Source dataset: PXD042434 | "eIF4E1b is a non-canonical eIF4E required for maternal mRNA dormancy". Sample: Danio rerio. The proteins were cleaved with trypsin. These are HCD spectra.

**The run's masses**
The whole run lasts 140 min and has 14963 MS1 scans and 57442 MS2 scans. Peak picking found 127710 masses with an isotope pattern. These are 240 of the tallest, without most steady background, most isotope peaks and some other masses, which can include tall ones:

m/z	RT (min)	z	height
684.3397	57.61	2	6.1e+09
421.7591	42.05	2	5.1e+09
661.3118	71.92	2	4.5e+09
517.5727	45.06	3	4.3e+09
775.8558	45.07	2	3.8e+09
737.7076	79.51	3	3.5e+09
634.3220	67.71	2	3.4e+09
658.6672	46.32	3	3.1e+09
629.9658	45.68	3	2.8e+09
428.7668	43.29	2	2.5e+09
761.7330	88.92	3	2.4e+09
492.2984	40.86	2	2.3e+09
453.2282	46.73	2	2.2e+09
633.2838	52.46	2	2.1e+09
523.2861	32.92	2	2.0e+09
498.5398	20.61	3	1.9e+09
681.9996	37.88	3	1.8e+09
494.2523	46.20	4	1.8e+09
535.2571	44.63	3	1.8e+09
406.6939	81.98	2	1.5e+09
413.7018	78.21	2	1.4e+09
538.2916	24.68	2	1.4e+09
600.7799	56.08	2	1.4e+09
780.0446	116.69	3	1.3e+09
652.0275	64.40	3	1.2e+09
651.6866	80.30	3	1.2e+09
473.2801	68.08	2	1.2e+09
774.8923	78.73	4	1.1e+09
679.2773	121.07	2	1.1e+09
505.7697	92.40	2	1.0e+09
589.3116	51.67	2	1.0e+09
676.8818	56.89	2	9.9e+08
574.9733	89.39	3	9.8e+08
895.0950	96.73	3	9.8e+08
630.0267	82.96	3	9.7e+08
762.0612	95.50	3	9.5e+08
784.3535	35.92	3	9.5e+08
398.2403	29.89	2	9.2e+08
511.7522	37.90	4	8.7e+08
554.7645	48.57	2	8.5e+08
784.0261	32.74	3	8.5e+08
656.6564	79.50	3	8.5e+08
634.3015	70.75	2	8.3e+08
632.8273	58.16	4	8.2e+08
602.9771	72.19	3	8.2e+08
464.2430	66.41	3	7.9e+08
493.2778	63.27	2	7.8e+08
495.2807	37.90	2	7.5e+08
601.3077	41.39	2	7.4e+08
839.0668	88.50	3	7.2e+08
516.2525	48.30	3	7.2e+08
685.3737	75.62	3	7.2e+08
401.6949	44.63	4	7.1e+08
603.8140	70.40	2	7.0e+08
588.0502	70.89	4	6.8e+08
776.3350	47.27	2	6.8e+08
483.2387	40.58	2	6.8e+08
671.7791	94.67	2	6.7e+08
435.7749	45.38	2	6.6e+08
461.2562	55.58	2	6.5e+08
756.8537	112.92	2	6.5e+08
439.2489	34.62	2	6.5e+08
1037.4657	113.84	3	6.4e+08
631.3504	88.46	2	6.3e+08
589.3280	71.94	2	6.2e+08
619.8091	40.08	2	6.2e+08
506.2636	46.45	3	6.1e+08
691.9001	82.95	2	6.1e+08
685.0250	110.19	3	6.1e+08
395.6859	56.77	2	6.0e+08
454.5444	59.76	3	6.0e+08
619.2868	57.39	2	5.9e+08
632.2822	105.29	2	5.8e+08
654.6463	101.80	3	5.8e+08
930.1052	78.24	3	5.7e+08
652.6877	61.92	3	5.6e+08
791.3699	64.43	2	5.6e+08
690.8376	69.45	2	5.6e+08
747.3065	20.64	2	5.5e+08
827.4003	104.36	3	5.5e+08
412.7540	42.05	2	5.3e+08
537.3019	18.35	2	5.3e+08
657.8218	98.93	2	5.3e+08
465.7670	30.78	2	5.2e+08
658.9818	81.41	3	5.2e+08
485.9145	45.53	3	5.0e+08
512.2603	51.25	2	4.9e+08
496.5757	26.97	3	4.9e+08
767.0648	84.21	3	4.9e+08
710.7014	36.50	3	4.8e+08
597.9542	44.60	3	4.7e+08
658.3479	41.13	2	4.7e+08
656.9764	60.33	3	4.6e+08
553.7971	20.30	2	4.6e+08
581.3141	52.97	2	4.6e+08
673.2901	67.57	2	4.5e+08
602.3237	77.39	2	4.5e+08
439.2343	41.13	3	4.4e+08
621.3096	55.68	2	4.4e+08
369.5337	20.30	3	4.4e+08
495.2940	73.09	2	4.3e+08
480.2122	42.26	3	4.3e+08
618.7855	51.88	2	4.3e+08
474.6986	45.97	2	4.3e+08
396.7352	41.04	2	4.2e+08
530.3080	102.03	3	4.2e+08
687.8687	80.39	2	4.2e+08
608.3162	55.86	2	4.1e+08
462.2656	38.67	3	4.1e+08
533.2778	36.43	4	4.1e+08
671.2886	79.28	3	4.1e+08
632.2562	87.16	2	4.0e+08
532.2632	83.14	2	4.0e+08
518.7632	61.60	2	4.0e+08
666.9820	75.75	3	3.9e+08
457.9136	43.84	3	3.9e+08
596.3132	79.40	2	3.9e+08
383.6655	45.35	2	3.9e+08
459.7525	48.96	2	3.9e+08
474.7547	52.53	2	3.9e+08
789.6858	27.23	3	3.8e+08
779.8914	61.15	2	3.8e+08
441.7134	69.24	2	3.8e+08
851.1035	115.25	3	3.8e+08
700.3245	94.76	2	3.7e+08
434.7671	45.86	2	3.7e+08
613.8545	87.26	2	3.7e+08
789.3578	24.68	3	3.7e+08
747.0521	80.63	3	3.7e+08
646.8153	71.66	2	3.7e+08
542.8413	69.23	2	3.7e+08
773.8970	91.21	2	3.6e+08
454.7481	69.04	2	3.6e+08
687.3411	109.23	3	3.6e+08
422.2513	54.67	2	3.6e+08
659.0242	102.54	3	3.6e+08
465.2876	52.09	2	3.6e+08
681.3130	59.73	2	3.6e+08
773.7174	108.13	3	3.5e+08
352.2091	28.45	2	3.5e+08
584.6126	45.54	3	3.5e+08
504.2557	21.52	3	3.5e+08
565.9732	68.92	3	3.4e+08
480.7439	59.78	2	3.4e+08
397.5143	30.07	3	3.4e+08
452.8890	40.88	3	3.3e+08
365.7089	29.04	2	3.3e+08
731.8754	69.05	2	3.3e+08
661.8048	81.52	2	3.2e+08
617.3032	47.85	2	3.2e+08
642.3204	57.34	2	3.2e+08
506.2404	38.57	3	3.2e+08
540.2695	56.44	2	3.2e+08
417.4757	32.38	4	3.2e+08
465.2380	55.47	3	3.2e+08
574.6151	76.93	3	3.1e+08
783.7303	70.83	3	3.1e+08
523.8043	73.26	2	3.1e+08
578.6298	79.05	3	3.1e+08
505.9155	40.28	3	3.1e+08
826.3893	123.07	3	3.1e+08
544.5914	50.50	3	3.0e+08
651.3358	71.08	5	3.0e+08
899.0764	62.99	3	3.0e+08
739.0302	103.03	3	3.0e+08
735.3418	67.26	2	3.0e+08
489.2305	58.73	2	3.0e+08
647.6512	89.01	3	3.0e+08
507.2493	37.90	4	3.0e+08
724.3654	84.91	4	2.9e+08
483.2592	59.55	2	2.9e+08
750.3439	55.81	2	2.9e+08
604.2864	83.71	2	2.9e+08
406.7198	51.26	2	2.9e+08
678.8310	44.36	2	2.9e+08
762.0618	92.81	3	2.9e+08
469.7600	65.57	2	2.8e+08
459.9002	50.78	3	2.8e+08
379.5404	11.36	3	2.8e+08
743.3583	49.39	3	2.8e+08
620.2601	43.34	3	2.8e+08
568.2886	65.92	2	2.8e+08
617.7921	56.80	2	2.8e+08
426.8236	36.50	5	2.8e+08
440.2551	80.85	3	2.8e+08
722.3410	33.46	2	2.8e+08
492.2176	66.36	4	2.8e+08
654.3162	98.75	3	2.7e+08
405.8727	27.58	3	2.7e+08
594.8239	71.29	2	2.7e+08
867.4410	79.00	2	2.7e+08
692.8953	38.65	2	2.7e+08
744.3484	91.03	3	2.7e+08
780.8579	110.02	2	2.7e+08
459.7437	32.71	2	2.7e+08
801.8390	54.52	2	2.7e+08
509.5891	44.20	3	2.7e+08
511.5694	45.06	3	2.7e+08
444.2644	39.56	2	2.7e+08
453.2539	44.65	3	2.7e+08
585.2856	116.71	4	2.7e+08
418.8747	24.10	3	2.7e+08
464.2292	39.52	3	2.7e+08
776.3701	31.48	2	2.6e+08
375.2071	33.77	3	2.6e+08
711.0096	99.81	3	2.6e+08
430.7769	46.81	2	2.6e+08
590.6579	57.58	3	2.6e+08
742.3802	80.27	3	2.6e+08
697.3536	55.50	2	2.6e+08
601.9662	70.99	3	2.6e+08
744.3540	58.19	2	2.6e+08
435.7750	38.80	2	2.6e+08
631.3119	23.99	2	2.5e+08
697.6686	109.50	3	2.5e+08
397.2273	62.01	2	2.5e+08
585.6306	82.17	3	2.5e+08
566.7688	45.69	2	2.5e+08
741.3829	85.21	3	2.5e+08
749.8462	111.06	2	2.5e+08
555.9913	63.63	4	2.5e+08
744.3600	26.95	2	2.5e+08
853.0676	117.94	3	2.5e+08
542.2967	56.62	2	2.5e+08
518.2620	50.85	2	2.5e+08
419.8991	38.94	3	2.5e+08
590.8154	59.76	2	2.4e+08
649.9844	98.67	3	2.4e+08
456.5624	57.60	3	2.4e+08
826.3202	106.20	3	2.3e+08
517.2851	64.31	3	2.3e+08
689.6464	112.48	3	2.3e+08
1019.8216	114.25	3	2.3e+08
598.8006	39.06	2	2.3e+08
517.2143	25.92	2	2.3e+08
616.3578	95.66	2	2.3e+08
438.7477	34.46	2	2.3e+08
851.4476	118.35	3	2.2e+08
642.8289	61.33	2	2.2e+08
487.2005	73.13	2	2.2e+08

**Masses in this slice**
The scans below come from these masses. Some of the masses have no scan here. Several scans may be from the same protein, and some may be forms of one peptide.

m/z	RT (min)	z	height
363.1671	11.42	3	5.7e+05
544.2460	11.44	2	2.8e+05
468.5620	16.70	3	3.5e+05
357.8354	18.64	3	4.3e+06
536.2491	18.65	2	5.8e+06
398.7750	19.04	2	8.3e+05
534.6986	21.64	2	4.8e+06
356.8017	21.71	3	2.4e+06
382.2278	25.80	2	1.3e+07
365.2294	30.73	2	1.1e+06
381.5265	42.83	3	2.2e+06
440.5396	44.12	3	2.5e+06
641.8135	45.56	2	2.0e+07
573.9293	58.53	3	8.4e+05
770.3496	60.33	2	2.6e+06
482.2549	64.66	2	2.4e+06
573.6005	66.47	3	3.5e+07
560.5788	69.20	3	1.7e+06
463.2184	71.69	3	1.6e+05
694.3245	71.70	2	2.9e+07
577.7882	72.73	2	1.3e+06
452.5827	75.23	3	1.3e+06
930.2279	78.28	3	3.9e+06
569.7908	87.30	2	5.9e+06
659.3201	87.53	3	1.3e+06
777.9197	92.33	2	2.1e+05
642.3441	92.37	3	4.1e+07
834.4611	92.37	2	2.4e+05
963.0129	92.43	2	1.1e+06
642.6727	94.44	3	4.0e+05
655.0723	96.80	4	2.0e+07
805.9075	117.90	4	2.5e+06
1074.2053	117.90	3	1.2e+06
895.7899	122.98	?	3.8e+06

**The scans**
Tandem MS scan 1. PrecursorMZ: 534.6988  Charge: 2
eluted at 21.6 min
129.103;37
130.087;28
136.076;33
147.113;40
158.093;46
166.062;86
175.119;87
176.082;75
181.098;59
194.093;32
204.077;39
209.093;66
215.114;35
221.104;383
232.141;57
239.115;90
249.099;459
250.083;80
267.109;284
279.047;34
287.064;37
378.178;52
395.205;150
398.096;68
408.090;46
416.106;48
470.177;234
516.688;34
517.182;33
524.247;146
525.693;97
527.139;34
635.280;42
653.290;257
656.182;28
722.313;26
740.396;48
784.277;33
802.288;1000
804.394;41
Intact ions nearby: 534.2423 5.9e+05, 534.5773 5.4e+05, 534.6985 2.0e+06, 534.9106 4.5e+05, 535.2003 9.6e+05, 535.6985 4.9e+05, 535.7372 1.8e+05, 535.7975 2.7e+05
Interpreted peaks:
m/z 175.119: y1
m/z 232.141: y2
m/z 395.205: y3
m/z 524.247: y4
m/z 653.290: y5
m/z 802.288: y6
m/z 470.177: y7++
m/z 267.109: b2
m/z 416.106: b3
m/z 158.093: y1-NH3
m/z 215.114: y2-NH3
m/z 378.178: y3-NH3
m/z 635.280: y5-H2O
m/z 784.277: y6-H2O
m/z 249.099: b2-H2O
m/z 398.096: b3-H2O
m/z 527.139: b4-H2O
m/z 656.182: b5-H2O
m/z 239.115: a2
m/z 525.693: parent-H2O++
m/z 279.047: int. C[+45.9877]E
m/z 287.064: int. HC[+45.9877]
m/z 408.090: int. C[+45.9877]EE
m/z 136.076: immonium Y
Shortlist:
  EHC[+45.9877]EEYGR 90%

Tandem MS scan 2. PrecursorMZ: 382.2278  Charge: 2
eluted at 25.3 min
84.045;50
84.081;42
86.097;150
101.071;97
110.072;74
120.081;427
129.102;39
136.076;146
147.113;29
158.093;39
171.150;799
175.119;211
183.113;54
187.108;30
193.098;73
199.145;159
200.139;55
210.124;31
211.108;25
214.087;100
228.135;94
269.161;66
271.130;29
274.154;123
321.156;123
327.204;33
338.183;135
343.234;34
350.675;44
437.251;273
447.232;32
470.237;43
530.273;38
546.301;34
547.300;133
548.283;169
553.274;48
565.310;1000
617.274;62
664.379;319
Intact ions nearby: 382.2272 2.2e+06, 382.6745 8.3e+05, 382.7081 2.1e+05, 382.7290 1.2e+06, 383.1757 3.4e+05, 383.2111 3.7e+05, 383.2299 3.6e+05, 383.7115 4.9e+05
Interpreted peaks: -
Shortlist: unidentified

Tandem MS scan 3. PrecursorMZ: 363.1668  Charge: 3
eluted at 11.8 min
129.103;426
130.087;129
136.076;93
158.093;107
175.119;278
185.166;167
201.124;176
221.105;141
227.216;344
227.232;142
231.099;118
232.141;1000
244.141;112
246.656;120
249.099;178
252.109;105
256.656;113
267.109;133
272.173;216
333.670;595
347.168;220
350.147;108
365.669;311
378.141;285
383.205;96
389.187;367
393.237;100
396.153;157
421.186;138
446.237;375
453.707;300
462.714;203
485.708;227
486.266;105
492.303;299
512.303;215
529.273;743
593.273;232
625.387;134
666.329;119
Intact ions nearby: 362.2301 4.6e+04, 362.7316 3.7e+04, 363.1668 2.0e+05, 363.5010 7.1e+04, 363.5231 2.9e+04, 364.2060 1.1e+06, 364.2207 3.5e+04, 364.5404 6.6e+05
Interpreted peaks:
m/z 175.119: y1
m/z 232.141: y2
m/z 347.168: y3
m/z 446.237: y4
m/z 593.273: y5
m/z 365.669: y6++
m/z 158.093: y1-NH3
m/z 529.273: y5-CH4SO
m/z 666.329: y6-CH4SO
m/z 333.670: y6-CH4SO++
m/z 421.186: y7-H2O++
m/z 485.708: y8-H2O++
m/z 201.124: a2
m/z 378.141: int. EEH-H2O
m/z 396.153: int. EEH
Shortlist:
  VEEHM(+15.99)VDGR 99%

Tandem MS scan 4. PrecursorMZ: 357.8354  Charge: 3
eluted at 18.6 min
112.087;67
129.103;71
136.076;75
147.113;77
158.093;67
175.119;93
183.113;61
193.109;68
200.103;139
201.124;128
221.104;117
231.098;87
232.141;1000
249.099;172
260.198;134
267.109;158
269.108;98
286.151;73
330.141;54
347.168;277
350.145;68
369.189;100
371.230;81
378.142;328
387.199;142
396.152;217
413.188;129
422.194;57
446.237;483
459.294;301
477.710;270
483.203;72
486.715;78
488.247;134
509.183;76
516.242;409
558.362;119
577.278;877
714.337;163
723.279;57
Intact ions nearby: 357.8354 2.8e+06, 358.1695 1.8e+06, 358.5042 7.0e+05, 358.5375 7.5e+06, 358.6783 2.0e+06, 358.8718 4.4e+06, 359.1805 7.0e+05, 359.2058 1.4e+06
Compared with scan 3, this peptide measures about 15.99 Da lighter. Recurring here: that scan's y1, y2, y3 and y4. Moved by the same mass: scan 3's y5 to 577.278.
Interpreted peaks:
m/z 175.119: y1
m/z 232.141: y2
m/z 347.168: y3
m/z 446.237: y4
m/z 577.278: y5
m/z 714.337: y6
m/z 422.194: y7++
m/z 486.715: y8++
m/z 158.093: y1-NH3
m/z 330.141: y3-NH3
m/z 413.188: y7-H2O++
m/z 477.710: y8-H2O++
m/z 201.124: a2
m/z 249.099: int. EH-H2O
m/z 267.109: int. EH
m/z 269.108: int. HM
m/z 378.142: int. EEH-H2O
m/z 396.152: int. EEH
m/z 483.203: int. HMVD
m/z 112.087: immonium R-NH3
Shortlist:
  VEEHMVDGR 99%
Looks chimeric with: RETEVAQLK (3+, m/z 358.54): y1 147.113, y2 260.198, b2 286.151, b3 387.199, y4 459.294, b4 516.242, y5 558.362

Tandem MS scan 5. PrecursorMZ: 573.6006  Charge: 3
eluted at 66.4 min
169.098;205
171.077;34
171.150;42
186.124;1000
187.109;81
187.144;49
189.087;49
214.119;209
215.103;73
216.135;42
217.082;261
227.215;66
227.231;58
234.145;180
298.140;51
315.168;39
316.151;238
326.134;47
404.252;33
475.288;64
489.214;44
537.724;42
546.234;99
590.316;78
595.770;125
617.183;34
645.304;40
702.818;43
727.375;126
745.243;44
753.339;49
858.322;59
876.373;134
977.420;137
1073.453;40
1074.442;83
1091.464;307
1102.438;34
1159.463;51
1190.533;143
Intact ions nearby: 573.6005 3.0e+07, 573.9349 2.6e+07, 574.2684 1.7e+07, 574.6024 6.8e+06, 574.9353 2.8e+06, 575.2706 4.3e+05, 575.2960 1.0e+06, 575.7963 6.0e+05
Interpreted peaks:
m/z 234.145: y2
m/z 404.252: y4
m/z 475.288: y5
m/z 590.316: y6
m/z 727.375: y7
m/z 876.373: y8
m/z 977.420: y9
m/z 489.214: y9++
m/z 1091.464: y10
m/z 546.234: y10++
m/z 1190.533: y11
m/z 595.770: y11++
m/z 645.304: y12++
m/z 702.818: y13++
m/z 753.339: y14++
m/z 214.119: b2
m/z 315.168: b3
m/z 216.135: y2-H2O
m/z 1073.453: y10-H2O
m/z 1074.442: y10-NH3
m/z 537.724: y10-NH3++
m/z 298.140: b3-NH3
m/z 186.124: a2
m/z 187.109: int. DV-CO
m/z 189.087: int. TD-CO
m/z 215.103: int. DV
m/z 217.082: int. TD
m/z 316.151: int. VTD
Shortlist:
  NVTDVVNTC[+45.9877]HDAGISK 90%

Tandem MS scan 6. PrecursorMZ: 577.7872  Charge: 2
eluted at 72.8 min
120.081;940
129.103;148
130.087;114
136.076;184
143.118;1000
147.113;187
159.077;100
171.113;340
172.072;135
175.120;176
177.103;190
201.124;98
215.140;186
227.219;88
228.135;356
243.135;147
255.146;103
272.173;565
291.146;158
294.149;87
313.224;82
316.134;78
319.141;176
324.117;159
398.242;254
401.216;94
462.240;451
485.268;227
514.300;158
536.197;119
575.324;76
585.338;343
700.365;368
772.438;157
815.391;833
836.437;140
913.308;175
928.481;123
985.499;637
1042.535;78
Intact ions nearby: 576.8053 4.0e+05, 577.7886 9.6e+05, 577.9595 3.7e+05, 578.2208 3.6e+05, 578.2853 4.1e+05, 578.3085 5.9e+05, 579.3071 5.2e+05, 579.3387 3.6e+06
Interpreted peaks:
m/z 147.113: y1
m/z 294.149: y2
m/z 462.240: y4
m/z 575.324: y5
m/z 836.437: y8
m/z 172.072: b3
m/z 319.141: b4
m/z 129.103: y1-H2O
m/z 130.087: y1-NH3
m/z 398.242: y4-CH4SO
m/z 772.438: y8-CH4SO
m/z 291.146: a4
m/z 316.134: int. PAM(+15.99)
m/z 120.081: immonium F
Shortlist:
  GGGFGGFLPAM(+15.99)K 99%

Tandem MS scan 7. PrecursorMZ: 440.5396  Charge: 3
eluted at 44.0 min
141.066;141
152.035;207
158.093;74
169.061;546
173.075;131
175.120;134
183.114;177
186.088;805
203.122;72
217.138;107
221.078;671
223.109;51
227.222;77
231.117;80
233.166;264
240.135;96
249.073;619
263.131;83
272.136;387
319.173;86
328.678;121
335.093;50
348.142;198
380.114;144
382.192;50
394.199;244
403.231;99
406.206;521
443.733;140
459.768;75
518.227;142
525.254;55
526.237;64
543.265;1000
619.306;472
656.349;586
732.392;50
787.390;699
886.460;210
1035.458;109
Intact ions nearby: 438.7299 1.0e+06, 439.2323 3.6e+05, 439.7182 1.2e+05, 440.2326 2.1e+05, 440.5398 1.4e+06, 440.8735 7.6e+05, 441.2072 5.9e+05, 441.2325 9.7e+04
Interpreted peaks:
m/z 175.120: y1
m/z 319.173: y3
m/z 406.206: y4
m/z 543.265: y5
m/z 272.136: y5++
m/z 656.349: y6
m/z 328.678: y6++
m/z 787.390: y7
m/z 394.199: y7++
m/z 886.460: y8
m/z 443.733: y8++
m/z 1035.458: y9
m/z 518.227: y9++
m/z 186.088: b2
m/z 525.254: y5-H2O
m/z 526.237: y5-NH3
m/z 263.131: y5-H2O++
m/z 169.061: b2-NH3
m/z 158.093: a2
m/z 203.122: int. VM-CO
m/z 221.078: int. VC[+45.9877]-CO
m/z 231.117: int. VM
m/z 249.073: int. VC[+45.9877]
m/z 348.142: int. VC[+45.9877]V
m/z 380.114: int. C[+45.9877]VM
m/z 382.192: int. MIH
Shortlist:
  GQVC[+45.9877]VMIHSGSR 90%

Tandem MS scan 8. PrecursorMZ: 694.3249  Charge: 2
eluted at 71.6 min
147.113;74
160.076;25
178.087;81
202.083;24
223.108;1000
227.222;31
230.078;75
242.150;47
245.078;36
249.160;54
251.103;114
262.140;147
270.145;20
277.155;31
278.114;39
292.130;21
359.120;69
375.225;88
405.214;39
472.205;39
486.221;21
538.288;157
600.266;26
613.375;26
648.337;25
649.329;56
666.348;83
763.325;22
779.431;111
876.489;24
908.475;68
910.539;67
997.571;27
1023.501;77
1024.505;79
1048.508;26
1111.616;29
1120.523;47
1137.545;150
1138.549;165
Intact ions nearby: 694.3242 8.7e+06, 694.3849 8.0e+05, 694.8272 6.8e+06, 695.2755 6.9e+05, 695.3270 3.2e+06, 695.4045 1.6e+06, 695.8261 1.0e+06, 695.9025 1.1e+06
Interpreted peaks:
m/z 147.113: y1
m/z 262.140: y2
m/z 375.225: y3
m/z 538.288: y4
m/z 666.348: y5
m/z 779.431: y6
m/z 908.475: y7
m/z 1023.501: y8
m/z 1137.545: y9
m/z 251.103: b2
m/z 648.337: y5-H2O
m/z 1120.523: y9-NH3
m/z 223.108: a2
m/z 202.083: int. ND-CO
m/z 230.078: int. ND
m/z 242.150: int. LQ
m/z 245.078: int. DE
m/z 249.160: int. YL-CO
m/z 277.155: int. YL
m/z 278.114: int. YN
m/z 292.130: int. QY
m/z 359.120: int. NDE
m/z 405.214: int. LQY
m/z 472.205: int. NDEL
m/z 486.221: int. DELQ
m/z 1024.505: y8 isotope
m/z 1138.549: y9 isotope
Shortlist:
  SYNDELQYLDK 99%

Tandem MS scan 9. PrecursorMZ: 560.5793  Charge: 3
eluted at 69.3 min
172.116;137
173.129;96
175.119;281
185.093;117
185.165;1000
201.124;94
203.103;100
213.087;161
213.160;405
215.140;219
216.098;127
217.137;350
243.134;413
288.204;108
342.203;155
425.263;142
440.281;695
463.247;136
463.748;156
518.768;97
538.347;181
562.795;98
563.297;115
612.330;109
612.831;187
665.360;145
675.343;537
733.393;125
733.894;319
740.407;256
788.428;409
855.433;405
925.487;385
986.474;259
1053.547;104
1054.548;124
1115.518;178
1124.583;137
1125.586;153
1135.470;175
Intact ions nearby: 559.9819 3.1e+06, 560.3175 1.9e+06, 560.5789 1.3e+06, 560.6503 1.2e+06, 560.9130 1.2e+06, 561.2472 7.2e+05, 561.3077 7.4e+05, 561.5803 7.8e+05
Interpreted peaks:
m/z 175.119: y1
m/z 288.204: y2
m/z 425.263: y3
m/z 538.347: y4
m/z 740.407: y6
m/z 855.433: y7
m/z 986.474: y8
m/z 1135.470: y9
m/z 213.087: b2-H2O
m/z 203.103: a2
Shortlist:
  ETVNTC[+45.9877]MDSDLHLR 90%

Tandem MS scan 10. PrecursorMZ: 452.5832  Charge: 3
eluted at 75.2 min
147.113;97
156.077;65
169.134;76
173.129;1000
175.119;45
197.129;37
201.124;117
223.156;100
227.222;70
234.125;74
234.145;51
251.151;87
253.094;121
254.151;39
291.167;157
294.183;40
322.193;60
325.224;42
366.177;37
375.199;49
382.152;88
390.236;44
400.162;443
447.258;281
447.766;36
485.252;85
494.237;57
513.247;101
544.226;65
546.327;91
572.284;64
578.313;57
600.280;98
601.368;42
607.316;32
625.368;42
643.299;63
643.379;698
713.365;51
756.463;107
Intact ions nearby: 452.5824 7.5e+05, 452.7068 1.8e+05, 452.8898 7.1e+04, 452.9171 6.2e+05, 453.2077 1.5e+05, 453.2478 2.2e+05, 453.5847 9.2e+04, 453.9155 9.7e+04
Interpreted peaks:
m/z 147.113: y1
m/z 234.145: y2
m/z 291.167: y3
m/z 390.236: y4
m/z 447.258: y5
m/z 546.327: y6
m/z 643.379: y7
m/z 322.193: y7++
m/z 756.463: y8
m/z 578.313: y11++
m/z 201.124: b2
m/z 600.280: b5
m/z 713.365: b6
m/z 625.368: y7-H2O
m/z 173.129: a2
m/z 572.284: a5
m/z 169.134: int. PV-CO
m/z 197.129: int. PV
m/z 223.156: int. HI-CO
m/z 251.151: int. HI
m/z 253.094: int. DH
m/z 254.151: int. PVG
m/z 366.177: int. DHI
m/z 400.162: int. FDH
m/z 513.247: int. LFDH
Shortlist:
  SLFDHIPVGVGSK 99%

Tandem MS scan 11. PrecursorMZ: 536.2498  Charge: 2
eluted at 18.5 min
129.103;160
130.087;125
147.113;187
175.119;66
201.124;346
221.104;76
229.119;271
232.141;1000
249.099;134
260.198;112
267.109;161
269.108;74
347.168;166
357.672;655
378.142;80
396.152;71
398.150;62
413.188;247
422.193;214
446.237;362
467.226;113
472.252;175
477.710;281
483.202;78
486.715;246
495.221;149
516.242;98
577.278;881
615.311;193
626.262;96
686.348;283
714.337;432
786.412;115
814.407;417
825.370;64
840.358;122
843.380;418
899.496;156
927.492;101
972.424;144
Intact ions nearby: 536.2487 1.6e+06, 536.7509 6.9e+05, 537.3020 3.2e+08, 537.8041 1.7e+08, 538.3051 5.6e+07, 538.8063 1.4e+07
The same neutral mass as scan 4, at another charge and at about the same time. The peaks in common include that scan's y1, y2, y3, y4, y5, y6, y7++ and y8++.
Interpreted peaks:
m/z 175.119: y1
m/z 232.141: y2
m/z 347.168: y3
m/z 446.237: y4
m/z 577.278: y5
m/z 714.337: y6
m/z 357.672: y6++
m/z 843.380: y7
m/z 422.193: y7++
m/z 972.424: y8
m/z 486.715: y8++
m/z 229.119: b2
m/z 495.221: b4
m/z 626.262: b5
m/z 840.358: b7
m/z 825.370: y7-H2O
m/z 413.188: y7-H2O++
m/z 477.710: y8-H2O++
m/z 201.124: a2
m/z 467.226: a4
m/z 249.099: int. EH-H2O
m/z 267.109: int. EH
m/z 269.108: int. HM
m/z 378.142: int. EEH-H2O
m/z 396.152: int. EEH
m/z 398.150: int. EHM
m/z 483.202: int. HMVD
Shortlist:
  VEEHMVDGR 99%

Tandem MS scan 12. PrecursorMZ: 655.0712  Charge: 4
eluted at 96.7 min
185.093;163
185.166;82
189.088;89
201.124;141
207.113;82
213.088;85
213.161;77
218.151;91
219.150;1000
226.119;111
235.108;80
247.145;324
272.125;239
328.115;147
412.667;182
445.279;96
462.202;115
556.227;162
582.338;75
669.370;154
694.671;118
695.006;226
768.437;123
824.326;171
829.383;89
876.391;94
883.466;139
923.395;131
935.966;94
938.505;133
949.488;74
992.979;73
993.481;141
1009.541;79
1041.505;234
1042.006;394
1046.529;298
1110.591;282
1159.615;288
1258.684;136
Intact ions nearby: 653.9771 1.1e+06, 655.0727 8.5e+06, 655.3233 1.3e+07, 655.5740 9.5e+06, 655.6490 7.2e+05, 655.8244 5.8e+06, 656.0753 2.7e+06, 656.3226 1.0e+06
Interpreted peaks:
m/z 218.151: y2
m/z 445.279: y4
m/z 582.338: y5
m/z 669.370: y6
m/z 768.437: y7
m/z 883.466: y8
m/z 1046.529: y9
m/z 1159.615: y10
m/z 1258.684: y11
m/z 992.979: y17++
m/z 1041.505: y18++
m/z 694.671: y18+++
m/z 247.145: b2
m/z 201.124: y2-NH3
m/z 219.150: a2
m/z 185.093: int. PD-CO
m/z 185.166: int. VI-CO
m/z 189.088: int. ST
m/z 207.113: int. FS-CO
m/z 213.088: int. PD
m/z 213.161: int. VI
m/z 235.108: int. FS
m/z 328.115: int. PDD
m/z 556.227: int. PDDLD
m/z 695.006: y18+++ isotope
m/z 993.481: y17++ isotope
m/z 1042.006: y18++ isotope
Shortlist:
  VFSTTPDDLDMHVIYDVSHNIAK 99%

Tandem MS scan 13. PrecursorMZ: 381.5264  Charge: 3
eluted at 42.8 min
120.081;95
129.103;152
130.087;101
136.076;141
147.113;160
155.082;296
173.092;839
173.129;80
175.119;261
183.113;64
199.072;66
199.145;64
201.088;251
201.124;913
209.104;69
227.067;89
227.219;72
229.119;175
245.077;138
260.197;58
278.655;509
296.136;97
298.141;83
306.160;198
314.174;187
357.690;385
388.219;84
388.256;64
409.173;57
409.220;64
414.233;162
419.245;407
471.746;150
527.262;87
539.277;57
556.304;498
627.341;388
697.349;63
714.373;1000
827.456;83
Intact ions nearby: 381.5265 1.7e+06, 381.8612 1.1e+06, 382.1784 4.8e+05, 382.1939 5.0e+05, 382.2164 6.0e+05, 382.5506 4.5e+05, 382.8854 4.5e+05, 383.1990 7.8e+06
Interpreted peaks:
m/z 175.119: y1
m/z 306.160: y2
m/z 714.373: y6
m/z 357.690: y6++
m/z 471.746: y8++
m/z 201.088: b2
m/z 314.174: b3
m/z 697.349: y6-NH3
m/z 527.262: y9-H2O++
m/z 173.092: a2
m/z 296.136: int. HSA
m/z 409.220: int. LHSA
Shortlist:
  AELDLHSAMR 65%
  something unlisted 35%

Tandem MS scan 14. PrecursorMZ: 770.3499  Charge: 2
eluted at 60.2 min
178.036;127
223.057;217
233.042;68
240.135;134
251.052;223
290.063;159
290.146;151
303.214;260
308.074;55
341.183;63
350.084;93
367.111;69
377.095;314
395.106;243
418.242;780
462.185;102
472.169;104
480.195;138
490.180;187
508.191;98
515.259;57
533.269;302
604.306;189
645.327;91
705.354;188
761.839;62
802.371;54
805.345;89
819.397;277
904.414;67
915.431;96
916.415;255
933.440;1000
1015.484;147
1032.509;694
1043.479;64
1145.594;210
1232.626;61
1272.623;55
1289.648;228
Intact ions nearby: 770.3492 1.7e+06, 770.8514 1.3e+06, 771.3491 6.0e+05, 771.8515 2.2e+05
Interpreted peaks: -
Shortlist: unassigned

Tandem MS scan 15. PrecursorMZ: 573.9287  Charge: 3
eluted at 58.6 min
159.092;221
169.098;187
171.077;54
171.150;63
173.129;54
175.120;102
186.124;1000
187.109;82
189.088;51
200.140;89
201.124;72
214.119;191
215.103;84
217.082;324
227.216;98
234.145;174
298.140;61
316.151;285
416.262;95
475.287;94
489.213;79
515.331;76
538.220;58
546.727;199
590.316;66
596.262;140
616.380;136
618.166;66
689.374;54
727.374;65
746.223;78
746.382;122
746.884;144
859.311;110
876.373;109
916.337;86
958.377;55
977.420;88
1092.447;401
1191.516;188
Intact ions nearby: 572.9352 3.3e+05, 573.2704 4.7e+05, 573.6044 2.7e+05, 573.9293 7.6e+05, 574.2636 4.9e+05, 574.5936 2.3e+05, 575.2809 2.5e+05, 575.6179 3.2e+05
Against scan 5, the neutral mass is about 0.98 Da heavier. The peaks in common include scan 5's b2, y2, y5, y6, y7, y8, y9 and y9++. Moved by the same mass, divided by the ion's charge: scan 5's y10 to 1092.447, y10++ to 546.727, y11 to 1191.516, y11++ to 596.262.
Interpreted peaks:
m/z 234.145: y2
m/z 475.287: y5
m/z 590.316: y6
m/z 727.374: y7
m/z 876.373: y8
m/z 977.420: y9
m/z 489.213: y9++
m/z 1092.447: y10
m/z 546.727: y10++
m/z 1191.516: y11
m/z 596.262: y11++
m/z 214.119: b2
m/z 298.140: b3-NH3
m/z 186.124: a2
m/z 173.129: int. VT-CO
m/z 187.109: int. DV-CO
m/z 189.088: int. TD-CO
m/z 201.124: int. VT
m/z 215.103: int. DV
m/z 217.082: int. TD
m/z 316.151: int. VTD
Shortlist:
  NVTDVVN[+0.9840]TC[+45.9877]HDAGISK 90%

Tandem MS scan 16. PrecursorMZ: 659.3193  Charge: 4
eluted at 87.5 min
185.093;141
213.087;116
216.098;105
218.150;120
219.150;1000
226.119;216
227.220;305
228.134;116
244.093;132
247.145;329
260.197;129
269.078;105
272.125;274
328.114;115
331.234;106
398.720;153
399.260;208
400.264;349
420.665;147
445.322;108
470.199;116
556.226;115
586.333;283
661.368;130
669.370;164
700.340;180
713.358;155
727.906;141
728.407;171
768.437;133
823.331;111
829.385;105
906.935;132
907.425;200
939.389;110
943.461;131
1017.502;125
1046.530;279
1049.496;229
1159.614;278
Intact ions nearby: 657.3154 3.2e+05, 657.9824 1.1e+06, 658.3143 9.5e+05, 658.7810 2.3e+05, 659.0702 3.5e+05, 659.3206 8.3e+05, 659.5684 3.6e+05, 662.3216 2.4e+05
Interpreted peaks:
m/z 218.150: y2
m/z 331.234: y3
m/z 669.370: y6
m/z 768.437: y7
m/z 1046.530: y9
m/z 1159.614: y10
m/z 943.461: y16++
m/z 1049.496: y18++
m/z 247.145: b2
m/z 1017.502: y18-CH4SO++
m/z 219.150: a2
m/z 328.114: int. PDD
m/z 556.226: int. PDDLD
Shortlist:
  VFSTTPDDLDM(+15.99)HVIYDVSHNIAK with an M+1 precursor 90%

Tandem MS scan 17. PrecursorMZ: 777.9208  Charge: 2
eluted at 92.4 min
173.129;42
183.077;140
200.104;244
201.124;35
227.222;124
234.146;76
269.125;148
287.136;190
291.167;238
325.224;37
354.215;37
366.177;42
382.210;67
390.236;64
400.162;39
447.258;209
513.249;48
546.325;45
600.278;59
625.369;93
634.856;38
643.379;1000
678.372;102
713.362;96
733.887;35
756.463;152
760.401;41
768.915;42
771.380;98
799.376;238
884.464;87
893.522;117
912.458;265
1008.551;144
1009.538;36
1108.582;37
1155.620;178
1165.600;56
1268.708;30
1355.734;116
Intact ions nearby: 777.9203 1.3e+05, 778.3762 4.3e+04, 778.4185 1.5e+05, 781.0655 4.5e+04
Compared with scan 10, the neutral mass is about 199.10 Da heavier. Shared peaks include that scan's y2, y3, y4, y5, y6, y7 and y8. Moved by the same mass: scan 10's b5 to 799.376 (b7 here), b6 to 912.458 (b8 here).
Interpreted peaks:
m/z 234.146: y2
m/z 291.167: y3
m/z 390.236: y4
m/z 447.258: y5
m/z 546.325: y6
m/z 643.379: y7
m/z 756.463: y8
m/z 893.522: y9
m/z 1008.551: y10
m/z 1155.620: y11
m/z 1268.708: y12
m/z 634.856: y12++
m/z 1355.734: y13
m/z 678.372: y13++
m/z 200.104: b2
m/z 287.136: b3
m/z 799.376: b7
m/z 912.458: b8
m/z 1108.582: b10
m/z 1165.600: b11
m/z 625.369: y7-H2O
m/z 733.887: y14-NH3++
m/z 183.077: b2-NH3
m/z 269.125: b3-H2O
m/z 382.210: b4-H2O
m/z 771.380: a7
m/z 884.464: a8
m/z 768.915: parent-H2O++
m/z 173.129: int. SL-CO
m/z 201.124: int. SL
m/z 366.177: int. DHI
m/z 400.162: int. FDH
m/z 513.249: int. LFDH
Shortlist:
  AQSLFDHIPVGVGSK 99%

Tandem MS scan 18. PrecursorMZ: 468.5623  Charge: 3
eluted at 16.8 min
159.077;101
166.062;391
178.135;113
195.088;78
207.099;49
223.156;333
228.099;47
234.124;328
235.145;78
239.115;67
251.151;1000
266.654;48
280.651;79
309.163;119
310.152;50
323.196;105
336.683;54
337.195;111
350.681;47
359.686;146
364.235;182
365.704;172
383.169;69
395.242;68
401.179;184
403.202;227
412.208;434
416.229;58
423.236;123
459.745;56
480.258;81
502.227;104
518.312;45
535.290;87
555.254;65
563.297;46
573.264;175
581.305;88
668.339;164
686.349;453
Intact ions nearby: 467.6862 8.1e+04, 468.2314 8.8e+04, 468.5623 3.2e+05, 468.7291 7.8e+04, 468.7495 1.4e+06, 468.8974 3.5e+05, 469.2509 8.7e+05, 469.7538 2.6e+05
Interpreted peaks:
m/z 535.290: y5
m/z 336.683: y6++
m/z 235.145: a2
Shortlist:
  VYSSHTGHPGSFK 60%
  something unlisted 40%

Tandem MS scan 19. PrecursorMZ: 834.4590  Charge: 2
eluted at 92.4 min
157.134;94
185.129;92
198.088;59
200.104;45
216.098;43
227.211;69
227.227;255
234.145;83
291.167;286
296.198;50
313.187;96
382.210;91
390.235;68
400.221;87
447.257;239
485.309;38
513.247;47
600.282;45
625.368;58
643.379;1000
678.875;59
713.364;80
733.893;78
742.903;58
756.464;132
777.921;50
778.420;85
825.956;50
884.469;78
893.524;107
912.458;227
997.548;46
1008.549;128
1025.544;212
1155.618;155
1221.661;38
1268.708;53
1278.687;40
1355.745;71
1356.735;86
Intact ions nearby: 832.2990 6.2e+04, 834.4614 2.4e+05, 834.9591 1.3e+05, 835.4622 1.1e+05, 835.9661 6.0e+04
Relative to scan 17, the neutral mass is about 113.08 Da heavier. Recurring here: scan 17's y5, y7, y8, y9, y10, y11, y12 and y13. Moved by the same mass: that scan's b2 to 313.187 (b3 here), b3 to 400.221 (b4 here), b7 to 912.458 (b8 here), b8 to 1025.544 (b9 here), b10 to 1221.661 (b11 here).
Interpreted peaks:
m/z 234.145: y2
m/z 291.167: y3
m/z 390.235: y4
m/z 447.257: y5
m/z 643.379: y7
m/z 756.464: y8
m/z 893.524: y9
m/z 1008.549: y10
m/z 1155.618: y11
m/z 1268.708: y12
m/z 1355.745: y13
m/z 777.921: y15++
m/z 185.129: b2
m/z 313.187: b3
m/z 400.221: b4
m/z 912.458: b8
m/z 1025.544: b9
m/z 1221.661: b11
m/z 1278.687: b12
m/z 625.368: y7-H2O
m/z 733.893: y14-NH3++
m/z 382.210: b4-H2O
m/z 157.134: a2
m/z 884.469: a8
m/z 997.548: a9
m/z 198.088: int. QS-H2O
m/z 200.104: int. AQ
m/z 216.098: int. QS
m/z 513.247: int. LFDH
m/z 778.420: y15++ isotope
Shortlist:
  LAQSLFDHIPVGVGSK 99%

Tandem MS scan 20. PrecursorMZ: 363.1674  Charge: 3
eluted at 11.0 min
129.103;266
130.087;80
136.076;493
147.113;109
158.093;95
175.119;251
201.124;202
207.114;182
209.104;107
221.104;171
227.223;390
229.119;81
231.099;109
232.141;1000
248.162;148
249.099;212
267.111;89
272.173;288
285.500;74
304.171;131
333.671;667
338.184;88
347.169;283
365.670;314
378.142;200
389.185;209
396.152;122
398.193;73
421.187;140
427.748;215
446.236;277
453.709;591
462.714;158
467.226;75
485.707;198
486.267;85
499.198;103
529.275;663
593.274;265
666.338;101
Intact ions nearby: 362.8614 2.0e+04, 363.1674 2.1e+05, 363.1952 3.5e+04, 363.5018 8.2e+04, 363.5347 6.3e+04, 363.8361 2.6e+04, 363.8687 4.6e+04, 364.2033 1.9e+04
Same precursor as scan 3. Shared peaks include scan 3's y1, y2, y3, y4, y5 and y6++.
Interpreted peaks:
m/z 175.119: y1
m/z 232.141: y2
m/z 347.169: y3
m/z 446.236: y4
m/z 593.274: y5
m/z 365.670: y6++
m/z 229.119: b2
m/z 158.093: y1-NH3
m/z 529.275: y5-CH4SO
m/z 666.338: y6-CH4SO
m/z 333.671: y6-CH4SO++
m/z 421.187: y7-H2O++
m/z 485.707: y8-H2O++
m/z 201.124: a2
m/z 378.142: int. EEH-H2O
m/z 396.152: int. EEH
m/z 499.198: int. HM(+15.99)VD
Shortlist:
  VEEHM(+15.99)VDGR 99%

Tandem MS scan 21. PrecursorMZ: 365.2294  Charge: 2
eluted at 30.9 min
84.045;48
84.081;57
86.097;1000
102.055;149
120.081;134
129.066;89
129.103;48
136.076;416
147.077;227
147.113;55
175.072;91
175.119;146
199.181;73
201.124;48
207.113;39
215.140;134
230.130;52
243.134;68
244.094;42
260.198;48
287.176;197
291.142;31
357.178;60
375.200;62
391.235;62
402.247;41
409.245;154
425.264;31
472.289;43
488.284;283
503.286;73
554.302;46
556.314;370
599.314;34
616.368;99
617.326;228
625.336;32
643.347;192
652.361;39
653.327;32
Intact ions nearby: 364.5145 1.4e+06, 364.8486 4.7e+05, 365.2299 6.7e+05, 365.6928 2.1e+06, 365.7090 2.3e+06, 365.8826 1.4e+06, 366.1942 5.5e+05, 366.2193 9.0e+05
Interpreted peaks: -
Shortlist: none found

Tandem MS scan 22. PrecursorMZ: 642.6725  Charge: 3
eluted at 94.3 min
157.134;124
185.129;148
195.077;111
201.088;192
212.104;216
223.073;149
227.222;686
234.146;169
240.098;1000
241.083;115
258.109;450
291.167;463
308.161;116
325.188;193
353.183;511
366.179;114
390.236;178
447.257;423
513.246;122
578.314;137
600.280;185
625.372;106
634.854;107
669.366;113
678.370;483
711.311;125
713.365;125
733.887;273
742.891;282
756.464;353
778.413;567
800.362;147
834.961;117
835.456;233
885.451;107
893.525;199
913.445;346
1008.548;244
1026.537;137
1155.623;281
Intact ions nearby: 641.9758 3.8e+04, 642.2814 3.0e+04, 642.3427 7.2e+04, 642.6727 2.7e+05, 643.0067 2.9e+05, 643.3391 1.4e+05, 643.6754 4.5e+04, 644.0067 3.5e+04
Compared with scan 19, the neutral mass is about 258.09 Da heavier. Recurring here: scan 19's y2, y3, y4, y5, y8, y9, y10 and y11.
Interpreted peaks:
m/z 234.146: y2
m/z 291.167: y3
m/z 390.236: y4
m/z 447.257: y5
m/z 756.464: y8
m/z 893.525: y9
m/z 1008.548: y10
m/z 1155.623: y11
m/z 578.314: y11++
m/z 634.854: y12++
m/z 678.370: y13++
m/z 742.891: y14++
m/z 778.413: y15++
m/z 834.961: y16++
m/z 258.109: b2
m/z 625.372: y7-H2O
m/z 669.366: y13-H2O++
m/z 733.887: y14-H2O++
m/z 240.098: b2-H2O
m/z 241.083: b2-NH3
m/z 353.183: b3-H2O
m/z 157.134: int. LA-CO
m/z 185.129: int. LA
m/z 201.088: int. AQ(+0.98)
m/z 366.179: int. DHI
m/z 513.246: int. LFDH
m/z 835.456: y16++ isotope
Shortlist:
  EQLAQ(+0.98)SLFDHIPVGVGSK 99%

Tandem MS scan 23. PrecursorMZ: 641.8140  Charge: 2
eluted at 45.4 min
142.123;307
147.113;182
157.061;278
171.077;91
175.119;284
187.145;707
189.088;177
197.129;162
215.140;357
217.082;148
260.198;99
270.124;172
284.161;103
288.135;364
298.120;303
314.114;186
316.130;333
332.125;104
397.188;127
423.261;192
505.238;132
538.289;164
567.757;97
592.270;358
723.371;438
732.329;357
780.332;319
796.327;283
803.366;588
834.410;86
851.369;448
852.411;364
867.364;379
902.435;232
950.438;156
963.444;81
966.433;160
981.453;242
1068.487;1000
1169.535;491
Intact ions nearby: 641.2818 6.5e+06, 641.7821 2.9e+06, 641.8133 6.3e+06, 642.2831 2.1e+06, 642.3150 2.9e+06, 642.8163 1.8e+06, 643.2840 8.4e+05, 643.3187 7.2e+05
Interpreted peaks:
m/z 147.113: y1
m/z 260.198: y2
m/z 423.261: y3
m/z 538.289: y4
m/z 723.371: y6
m/z 852.411: y7
m/z 981.453: y8
m/z 1068.487: y9
m/z 1169.535: y10
m/z 215.140: b2
m/z 963.444: y8-H2O
m/z 197.129: b2-H2O
m/z 284.161: b3-H2O
m/z 187.145: a2
m/z 171.077: int. TS-H2O
m/z 189.088: int. TS
m/z 217.082: int. SE
Shortlist:
  ITSEEGQDYLK 99%

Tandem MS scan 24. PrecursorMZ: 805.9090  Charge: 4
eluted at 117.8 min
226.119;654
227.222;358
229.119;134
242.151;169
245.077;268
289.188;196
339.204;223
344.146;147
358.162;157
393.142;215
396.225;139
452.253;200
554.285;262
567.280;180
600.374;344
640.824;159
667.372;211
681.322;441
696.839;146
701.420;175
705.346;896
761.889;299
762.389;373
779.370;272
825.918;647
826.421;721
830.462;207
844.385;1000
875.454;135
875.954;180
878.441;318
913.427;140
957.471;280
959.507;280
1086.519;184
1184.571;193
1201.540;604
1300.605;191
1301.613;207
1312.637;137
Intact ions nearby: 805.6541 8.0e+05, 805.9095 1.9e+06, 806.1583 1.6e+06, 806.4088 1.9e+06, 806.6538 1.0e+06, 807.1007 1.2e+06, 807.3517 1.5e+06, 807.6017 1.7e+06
Interpreted peaks:
m/z 289.188: y3
m/z 452.253: y4
m/z 567.280: y5
m/z 681.322: y6
m/z 844.385: y7
m/z 957.471: y8
m/z 1086.519: y9
m/z 1201.540: y10
m/z 1300.605: y11
m/z 396.225: b4
m/z 667.372: b7
m/z 242.151: int. LGA
m/z 339.204: int. LPQ
m/z 344.146: int. VDE
m/z 358.162: int. DEI
m/z 393.142: int. YND
m/z 1301.613: y11 isotope
Shortlist:
  GLPQLGTLGAGNHYAEIQVVDEIYNDYAAK with an M+1 precursor 90%

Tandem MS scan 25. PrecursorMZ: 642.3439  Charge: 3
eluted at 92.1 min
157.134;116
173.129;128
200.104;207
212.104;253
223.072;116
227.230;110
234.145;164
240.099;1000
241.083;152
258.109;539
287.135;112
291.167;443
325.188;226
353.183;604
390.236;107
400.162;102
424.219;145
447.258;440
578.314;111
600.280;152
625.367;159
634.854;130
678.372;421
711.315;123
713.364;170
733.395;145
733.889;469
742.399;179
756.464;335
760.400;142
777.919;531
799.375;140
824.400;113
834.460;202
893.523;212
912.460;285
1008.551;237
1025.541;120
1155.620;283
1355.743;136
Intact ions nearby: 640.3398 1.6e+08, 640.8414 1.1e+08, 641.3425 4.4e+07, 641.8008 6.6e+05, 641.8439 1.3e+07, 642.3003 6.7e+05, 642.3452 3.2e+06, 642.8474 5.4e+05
Relative to scan 22, the neutral mass is about 0.99 Da lighter. Shared peaks include scan 22's y5, y8, y9, y10, y11, y11++, y12++ and y13++. Shifted by that mass, divided by the ion's charge: that scan's y14++ to 742.399, y15++ to 777.919, y16++ to 834.460.
Interpreted peaks:
m/z 234.145: y2
m/z 291.167: y3
m/z 390.236: y4
m/z 447.258: y5
m/z 756.464: y8
m/z 893.523: y9
m/z 1008.551: y10
m/z 1155.620: y11
m/z 578.314: y11++
m/z 634.854: y12++
m/z 1355.743: y13
m/z 678.372: y13++
m/z 742.399: y14++
m/z 777.919: y15++
m/z 834.460: y16++
m/z 258.109: b2
m/z 625.367: y7-H2O
m/z 733.395: y14-H2O++
m/z 733.889: y14-NH3++
m/z 240.099: b2-H2O
m/z 241.083: b2-NH3
m/z 353.183: b3-H2O
m/z 424.219: b4-H2O
m/z 200.104: int. AQ
m/z 287.135: int. AQS
m/z 400.162: int. FDH
Shortlist:
  EQLAQSLFDHIPVGVGSK 99%

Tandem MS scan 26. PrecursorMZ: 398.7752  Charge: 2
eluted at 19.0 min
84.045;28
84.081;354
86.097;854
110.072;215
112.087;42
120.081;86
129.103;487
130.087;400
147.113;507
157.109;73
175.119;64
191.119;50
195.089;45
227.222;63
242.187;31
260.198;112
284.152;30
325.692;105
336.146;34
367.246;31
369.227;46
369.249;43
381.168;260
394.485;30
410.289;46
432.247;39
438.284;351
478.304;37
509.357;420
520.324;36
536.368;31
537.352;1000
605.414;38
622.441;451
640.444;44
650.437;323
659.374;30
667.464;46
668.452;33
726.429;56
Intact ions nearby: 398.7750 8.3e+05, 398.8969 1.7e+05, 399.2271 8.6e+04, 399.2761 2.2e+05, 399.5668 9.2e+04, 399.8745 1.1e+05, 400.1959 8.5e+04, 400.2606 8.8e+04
Interpreted peaks:
m/z 147.113: y1
m/z 260.198: y2
m/z 640.444: y6
m/z 367.246: b3
m/z 438.284: b4
m/z 537.352: b5
m/z 650.437: b6
m/z 129.103: y1-H2O
m/z 130.087: y1-NH3
m/z 242.187: y2-H2O
m/z 520.324: b5-NH3
m/z 410.289: a4
m/z 509.357: a5
m/z 622.441: a6
m/z 84.081: immonium K-NH3
m/z 86.097: immonium L/I
m/z 112.087: immonium R-NH3
Shortlist:
  RPIAVIK 98%

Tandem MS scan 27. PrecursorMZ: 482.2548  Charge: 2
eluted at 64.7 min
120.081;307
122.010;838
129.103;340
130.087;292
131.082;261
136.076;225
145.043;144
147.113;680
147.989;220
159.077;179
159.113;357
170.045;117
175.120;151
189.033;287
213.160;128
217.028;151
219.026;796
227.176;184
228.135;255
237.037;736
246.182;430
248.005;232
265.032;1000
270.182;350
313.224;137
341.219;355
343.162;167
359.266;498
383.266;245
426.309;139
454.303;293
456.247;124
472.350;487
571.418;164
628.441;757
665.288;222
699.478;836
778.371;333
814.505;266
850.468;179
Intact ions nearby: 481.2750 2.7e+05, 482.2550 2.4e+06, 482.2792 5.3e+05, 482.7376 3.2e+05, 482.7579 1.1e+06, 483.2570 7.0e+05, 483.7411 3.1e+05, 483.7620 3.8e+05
Interpreted peaks:
m/z 147.113: y1
m/z 246.182: y2
m/z 359.266: y3
m/z 472.350: y4
m/z 571.418: y5
m/z 628.441: y6
m/z 699.478: y7
m/z 814.505: y8
m/z 265.032: b2
m/z 129.103: y1-H2O
m/z 130.087: y1-NH3
m/z 122.010: a1
m/z 237.037: a2
m/z 213.160: int. VI
m/z 227.176: int. IL
m/z 228.135: int. AGV
m/z 270.182: int. GVI
m/z 341.219: int. AGVI
m/z 343.162: int. DAGV
m/z 383.266: int. GVIL
Shortlist:
  C[+45.9877]DAGVILVK 90%

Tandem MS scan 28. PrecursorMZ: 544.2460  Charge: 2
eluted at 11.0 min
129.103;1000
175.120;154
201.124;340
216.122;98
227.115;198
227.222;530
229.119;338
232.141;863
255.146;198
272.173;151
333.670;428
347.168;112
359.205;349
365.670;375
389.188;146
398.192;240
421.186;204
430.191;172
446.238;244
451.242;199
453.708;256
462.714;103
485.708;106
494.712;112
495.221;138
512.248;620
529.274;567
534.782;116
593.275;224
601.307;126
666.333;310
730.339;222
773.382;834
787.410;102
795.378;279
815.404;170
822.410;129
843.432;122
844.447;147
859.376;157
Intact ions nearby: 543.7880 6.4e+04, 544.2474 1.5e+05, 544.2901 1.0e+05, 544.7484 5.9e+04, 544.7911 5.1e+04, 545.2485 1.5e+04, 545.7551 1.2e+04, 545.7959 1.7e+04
The same neutral mass as scan 3, in a different charge state. Shared peaks include that scan's y1, y2, y3, y4, y5 and y6++.
Interpreted peaks:
m/z 175.120: y1
m/z 232.141: y2
m/z 347.168: y3
m/z 446.238: y4
m/z 593.275: y5
m/z 730.339: y6
m/z 365.670: y6++
m/z 859.376: y7
m/z 430.191: y7++
m/z 494.712: y8++
m/z 229.119: b2
m/z 495.221: b4
m/z 529.274: y5-CH4SO
m/z 666.333: y6-CH4SO
m/z 333.670: y6-CH4SO++
m/z 795.378: y7-CH4SO
m/z 398.192: y7-CH4SO++
m/z 421.186: y7-H2O++
m/z 462.714: y8-CH4SO++
m/z 485.708: y8-H2O++
m/z 201.124: a2
m/z 512.248: parent-CH4SO++
Shortlist:
  VEEHM(+15.99)VDGR 99%

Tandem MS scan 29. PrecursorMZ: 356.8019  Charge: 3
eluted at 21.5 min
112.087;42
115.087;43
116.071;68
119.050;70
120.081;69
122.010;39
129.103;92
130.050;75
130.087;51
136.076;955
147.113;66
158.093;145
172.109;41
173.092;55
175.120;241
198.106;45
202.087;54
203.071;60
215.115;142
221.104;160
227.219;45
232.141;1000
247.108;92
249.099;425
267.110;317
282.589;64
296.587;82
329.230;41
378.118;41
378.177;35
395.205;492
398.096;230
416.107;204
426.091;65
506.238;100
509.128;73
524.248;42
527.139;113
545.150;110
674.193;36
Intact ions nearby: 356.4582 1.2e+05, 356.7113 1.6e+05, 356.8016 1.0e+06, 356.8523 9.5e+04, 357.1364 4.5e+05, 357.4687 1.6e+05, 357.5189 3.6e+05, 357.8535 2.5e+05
Same neutral mass as scan 1, in a different charge state and at about the same time. Shared peaks include that scan's b2, b3, y1, y2, y3 and y4.
Interpreted peaks:
m/z 175.120: y1
m/z 232.141: y2
m/z 395.205: y3
m/z 198.106: y3++
m/z 524.248: y4
m/z 267.110: b2
m/z 416.107: b3
m/z 545.150: b4
m/z 674.193: b5
m/z 158.093: y1-NH3
m/z 215.115: y2-NH3
m/z 378.177: y3-NH3
m/z 506.238: y4-H2O
m/z 249.099: b2-H2O
m/z 398.096: b3-H2O
m/z 527.139: b4-H2O
m/z 112.087: immonium R-NH3
m/z 136.076: immonium Y
Shortlist:
  EHC[+45.9877]EEYGR 90%

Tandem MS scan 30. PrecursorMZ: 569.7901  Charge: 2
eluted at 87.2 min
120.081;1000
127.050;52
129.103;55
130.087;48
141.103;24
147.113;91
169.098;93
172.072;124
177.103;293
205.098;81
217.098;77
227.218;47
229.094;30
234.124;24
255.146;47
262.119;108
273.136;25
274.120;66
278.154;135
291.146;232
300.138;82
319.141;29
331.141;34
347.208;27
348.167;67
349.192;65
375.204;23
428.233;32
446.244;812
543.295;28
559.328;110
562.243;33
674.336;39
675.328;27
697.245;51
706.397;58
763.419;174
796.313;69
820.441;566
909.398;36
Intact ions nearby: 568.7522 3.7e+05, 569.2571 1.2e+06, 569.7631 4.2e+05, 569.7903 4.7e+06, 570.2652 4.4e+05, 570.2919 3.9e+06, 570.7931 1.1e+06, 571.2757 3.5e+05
Compared with scan 6, the neutral mass is about 15.99 Da lighter. The peaks in common include scan 6's b3, b4 and y1. Shifted by that mass: that scan's y2 to 278.154, y4 to 446.244, y5 to 559.328, y8 to 820.441.
Interpreted peaks:
m/z 147.113: y1
m/z 278.154: y2
m/z 349.192: y3
m/z 446.244: y4
m/z 559.328: y5
m/z 706.397: y6
m/z 763.419: y7
m/z 820.441: y8
m/z 172.072: b3
m/z 319.141: b4
m/z 129.103: y1-H2O
m/z 130.087: y1-NH3
m/z 428.233: y4-H2O
m/z 562.243: b7-H2O
m/z 675.328: b8-H2O
m/z 291.146: a4
m/z 141.103: int. PA-CO
m/z 169.098: int. PA
m/z 177.103: int. GF-CO
m/z 205.098: int. GF
m/z 262.119: int. GGF
m/z 300.138: int. PAM
m/z 375.204: int. GGFL
m/z 120.081: immonium F
Shortlist:
  GGGFGGFLPAMK 99%

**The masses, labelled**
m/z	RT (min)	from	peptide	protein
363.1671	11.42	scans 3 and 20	VEEHM(+15.99)VDGR	rtcb
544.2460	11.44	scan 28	VEEHM(+15.99)VDGR	rtcb
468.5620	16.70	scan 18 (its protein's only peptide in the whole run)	VYSSHTGHPGSFK (uncertain)	mrpl13, if the peptide is right (rests on one peptide)
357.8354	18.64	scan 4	VEEHMVDGR	rtcb
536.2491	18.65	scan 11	VEEHMVDGR	rtcb
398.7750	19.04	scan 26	RPIAVIK	rtcb
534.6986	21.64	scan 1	EHC[+45.9877]EEYGR	rtcb
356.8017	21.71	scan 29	EHC[+45.9877]EEYGR	rtcb
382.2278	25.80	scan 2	unassigned	-
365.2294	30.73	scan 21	unassigned	-
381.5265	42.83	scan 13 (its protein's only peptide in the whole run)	AELDLHSAMR (uncertain)	cntnap5b, if the peptide is right (rests on one peptide)
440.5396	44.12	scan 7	GQVC[+45.9877]VMIHSGSR	rtcb
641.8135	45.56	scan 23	ITSEEGQDYLK	rtcb
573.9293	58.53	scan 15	NVTDVVN[+0.9840]TC[+45.9877]HDAGISK	rtcb
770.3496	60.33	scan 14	unassigned	-
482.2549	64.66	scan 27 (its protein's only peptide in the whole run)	C[+45.9877]DAGVILVK	L-rhamnose-binding lectin CSL3 isoform X1 (A0A8M3B5E8) (rests on one peptide)
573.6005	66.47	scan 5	NVTDVVNTC[+45.9877]HDAGISK	rtcb
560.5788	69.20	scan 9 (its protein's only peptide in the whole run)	ETVNTC[+45.9877]MDSDLHLR	L-rhamnose-binding lectin CSL3 isoform X1 (A0A8M3B5E8) (rests on one peptide)
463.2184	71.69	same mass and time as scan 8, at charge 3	SYNDELQYLDK	rtcb
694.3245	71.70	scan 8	SYNDELQYLDK	rtcb
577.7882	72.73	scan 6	GGGFGGFLPAM(+15.99)K	rtcb
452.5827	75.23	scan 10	SLFDHIPVGVGSK	rtcb
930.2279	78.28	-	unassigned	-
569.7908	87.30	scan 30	GGGFGGFLPAMK	rtcb
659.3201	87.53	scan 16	VFSTTPDDLDM(+15.99)HVIYDVSHNIAK with an M+1 precursor	rtcb
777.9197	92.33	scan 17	AQSLFDHIPVGVGSK	rtcb
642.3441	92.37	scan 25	EQLAQSLFDHIPVGVGSK	rtcb
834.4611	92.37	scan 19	LAQSLFDHIPVGVGSK	rtcb
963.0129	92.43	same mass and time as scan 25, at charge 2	EQLAQSLFDHIPVGVGSK	rtcb
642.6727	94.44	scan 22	EQLAQ(+0.98)SLFDHIPVGVGSK	rtcb
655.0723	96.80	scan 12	VFSTTPDDLDMHVIYDVSHNIAK	rtcb
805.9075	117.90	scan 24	GLPQLGTLGAGNHYAEIQVVDEIYNDYAAK with an M+1 precursor	rtcb
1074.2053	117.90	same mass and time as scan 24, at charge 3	GLPQLGTLGAGNHYAEIQVVDEIYNDYAAK with an M+1 precursor	rtcb
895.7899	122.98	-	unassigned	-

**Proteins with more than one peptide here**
- Scans 1, 3, 4, 5, 6, 7, 8, 10, 11, 12, 15, 16, 17, 19, 20, 22, 23, 24, 25, 26, 28, 29 and 30: 14 peptides of RNA-splicing ligase RtcB homolog (rtcb, Q6NZS4). These scans cover residues 4-14, 56-67, 141-158, 191-198, 215-244, 252-263, 298-308, 335-366, 477-492 and 498-504 of its 505 residues.
- Scans 9 and 27: 2 peptides of L-rhamnose-binding lectin CSL3 isoform X1 (LOC564755, A0A8M3B5E8). These scans cover residues 53-75 of its 240 residues.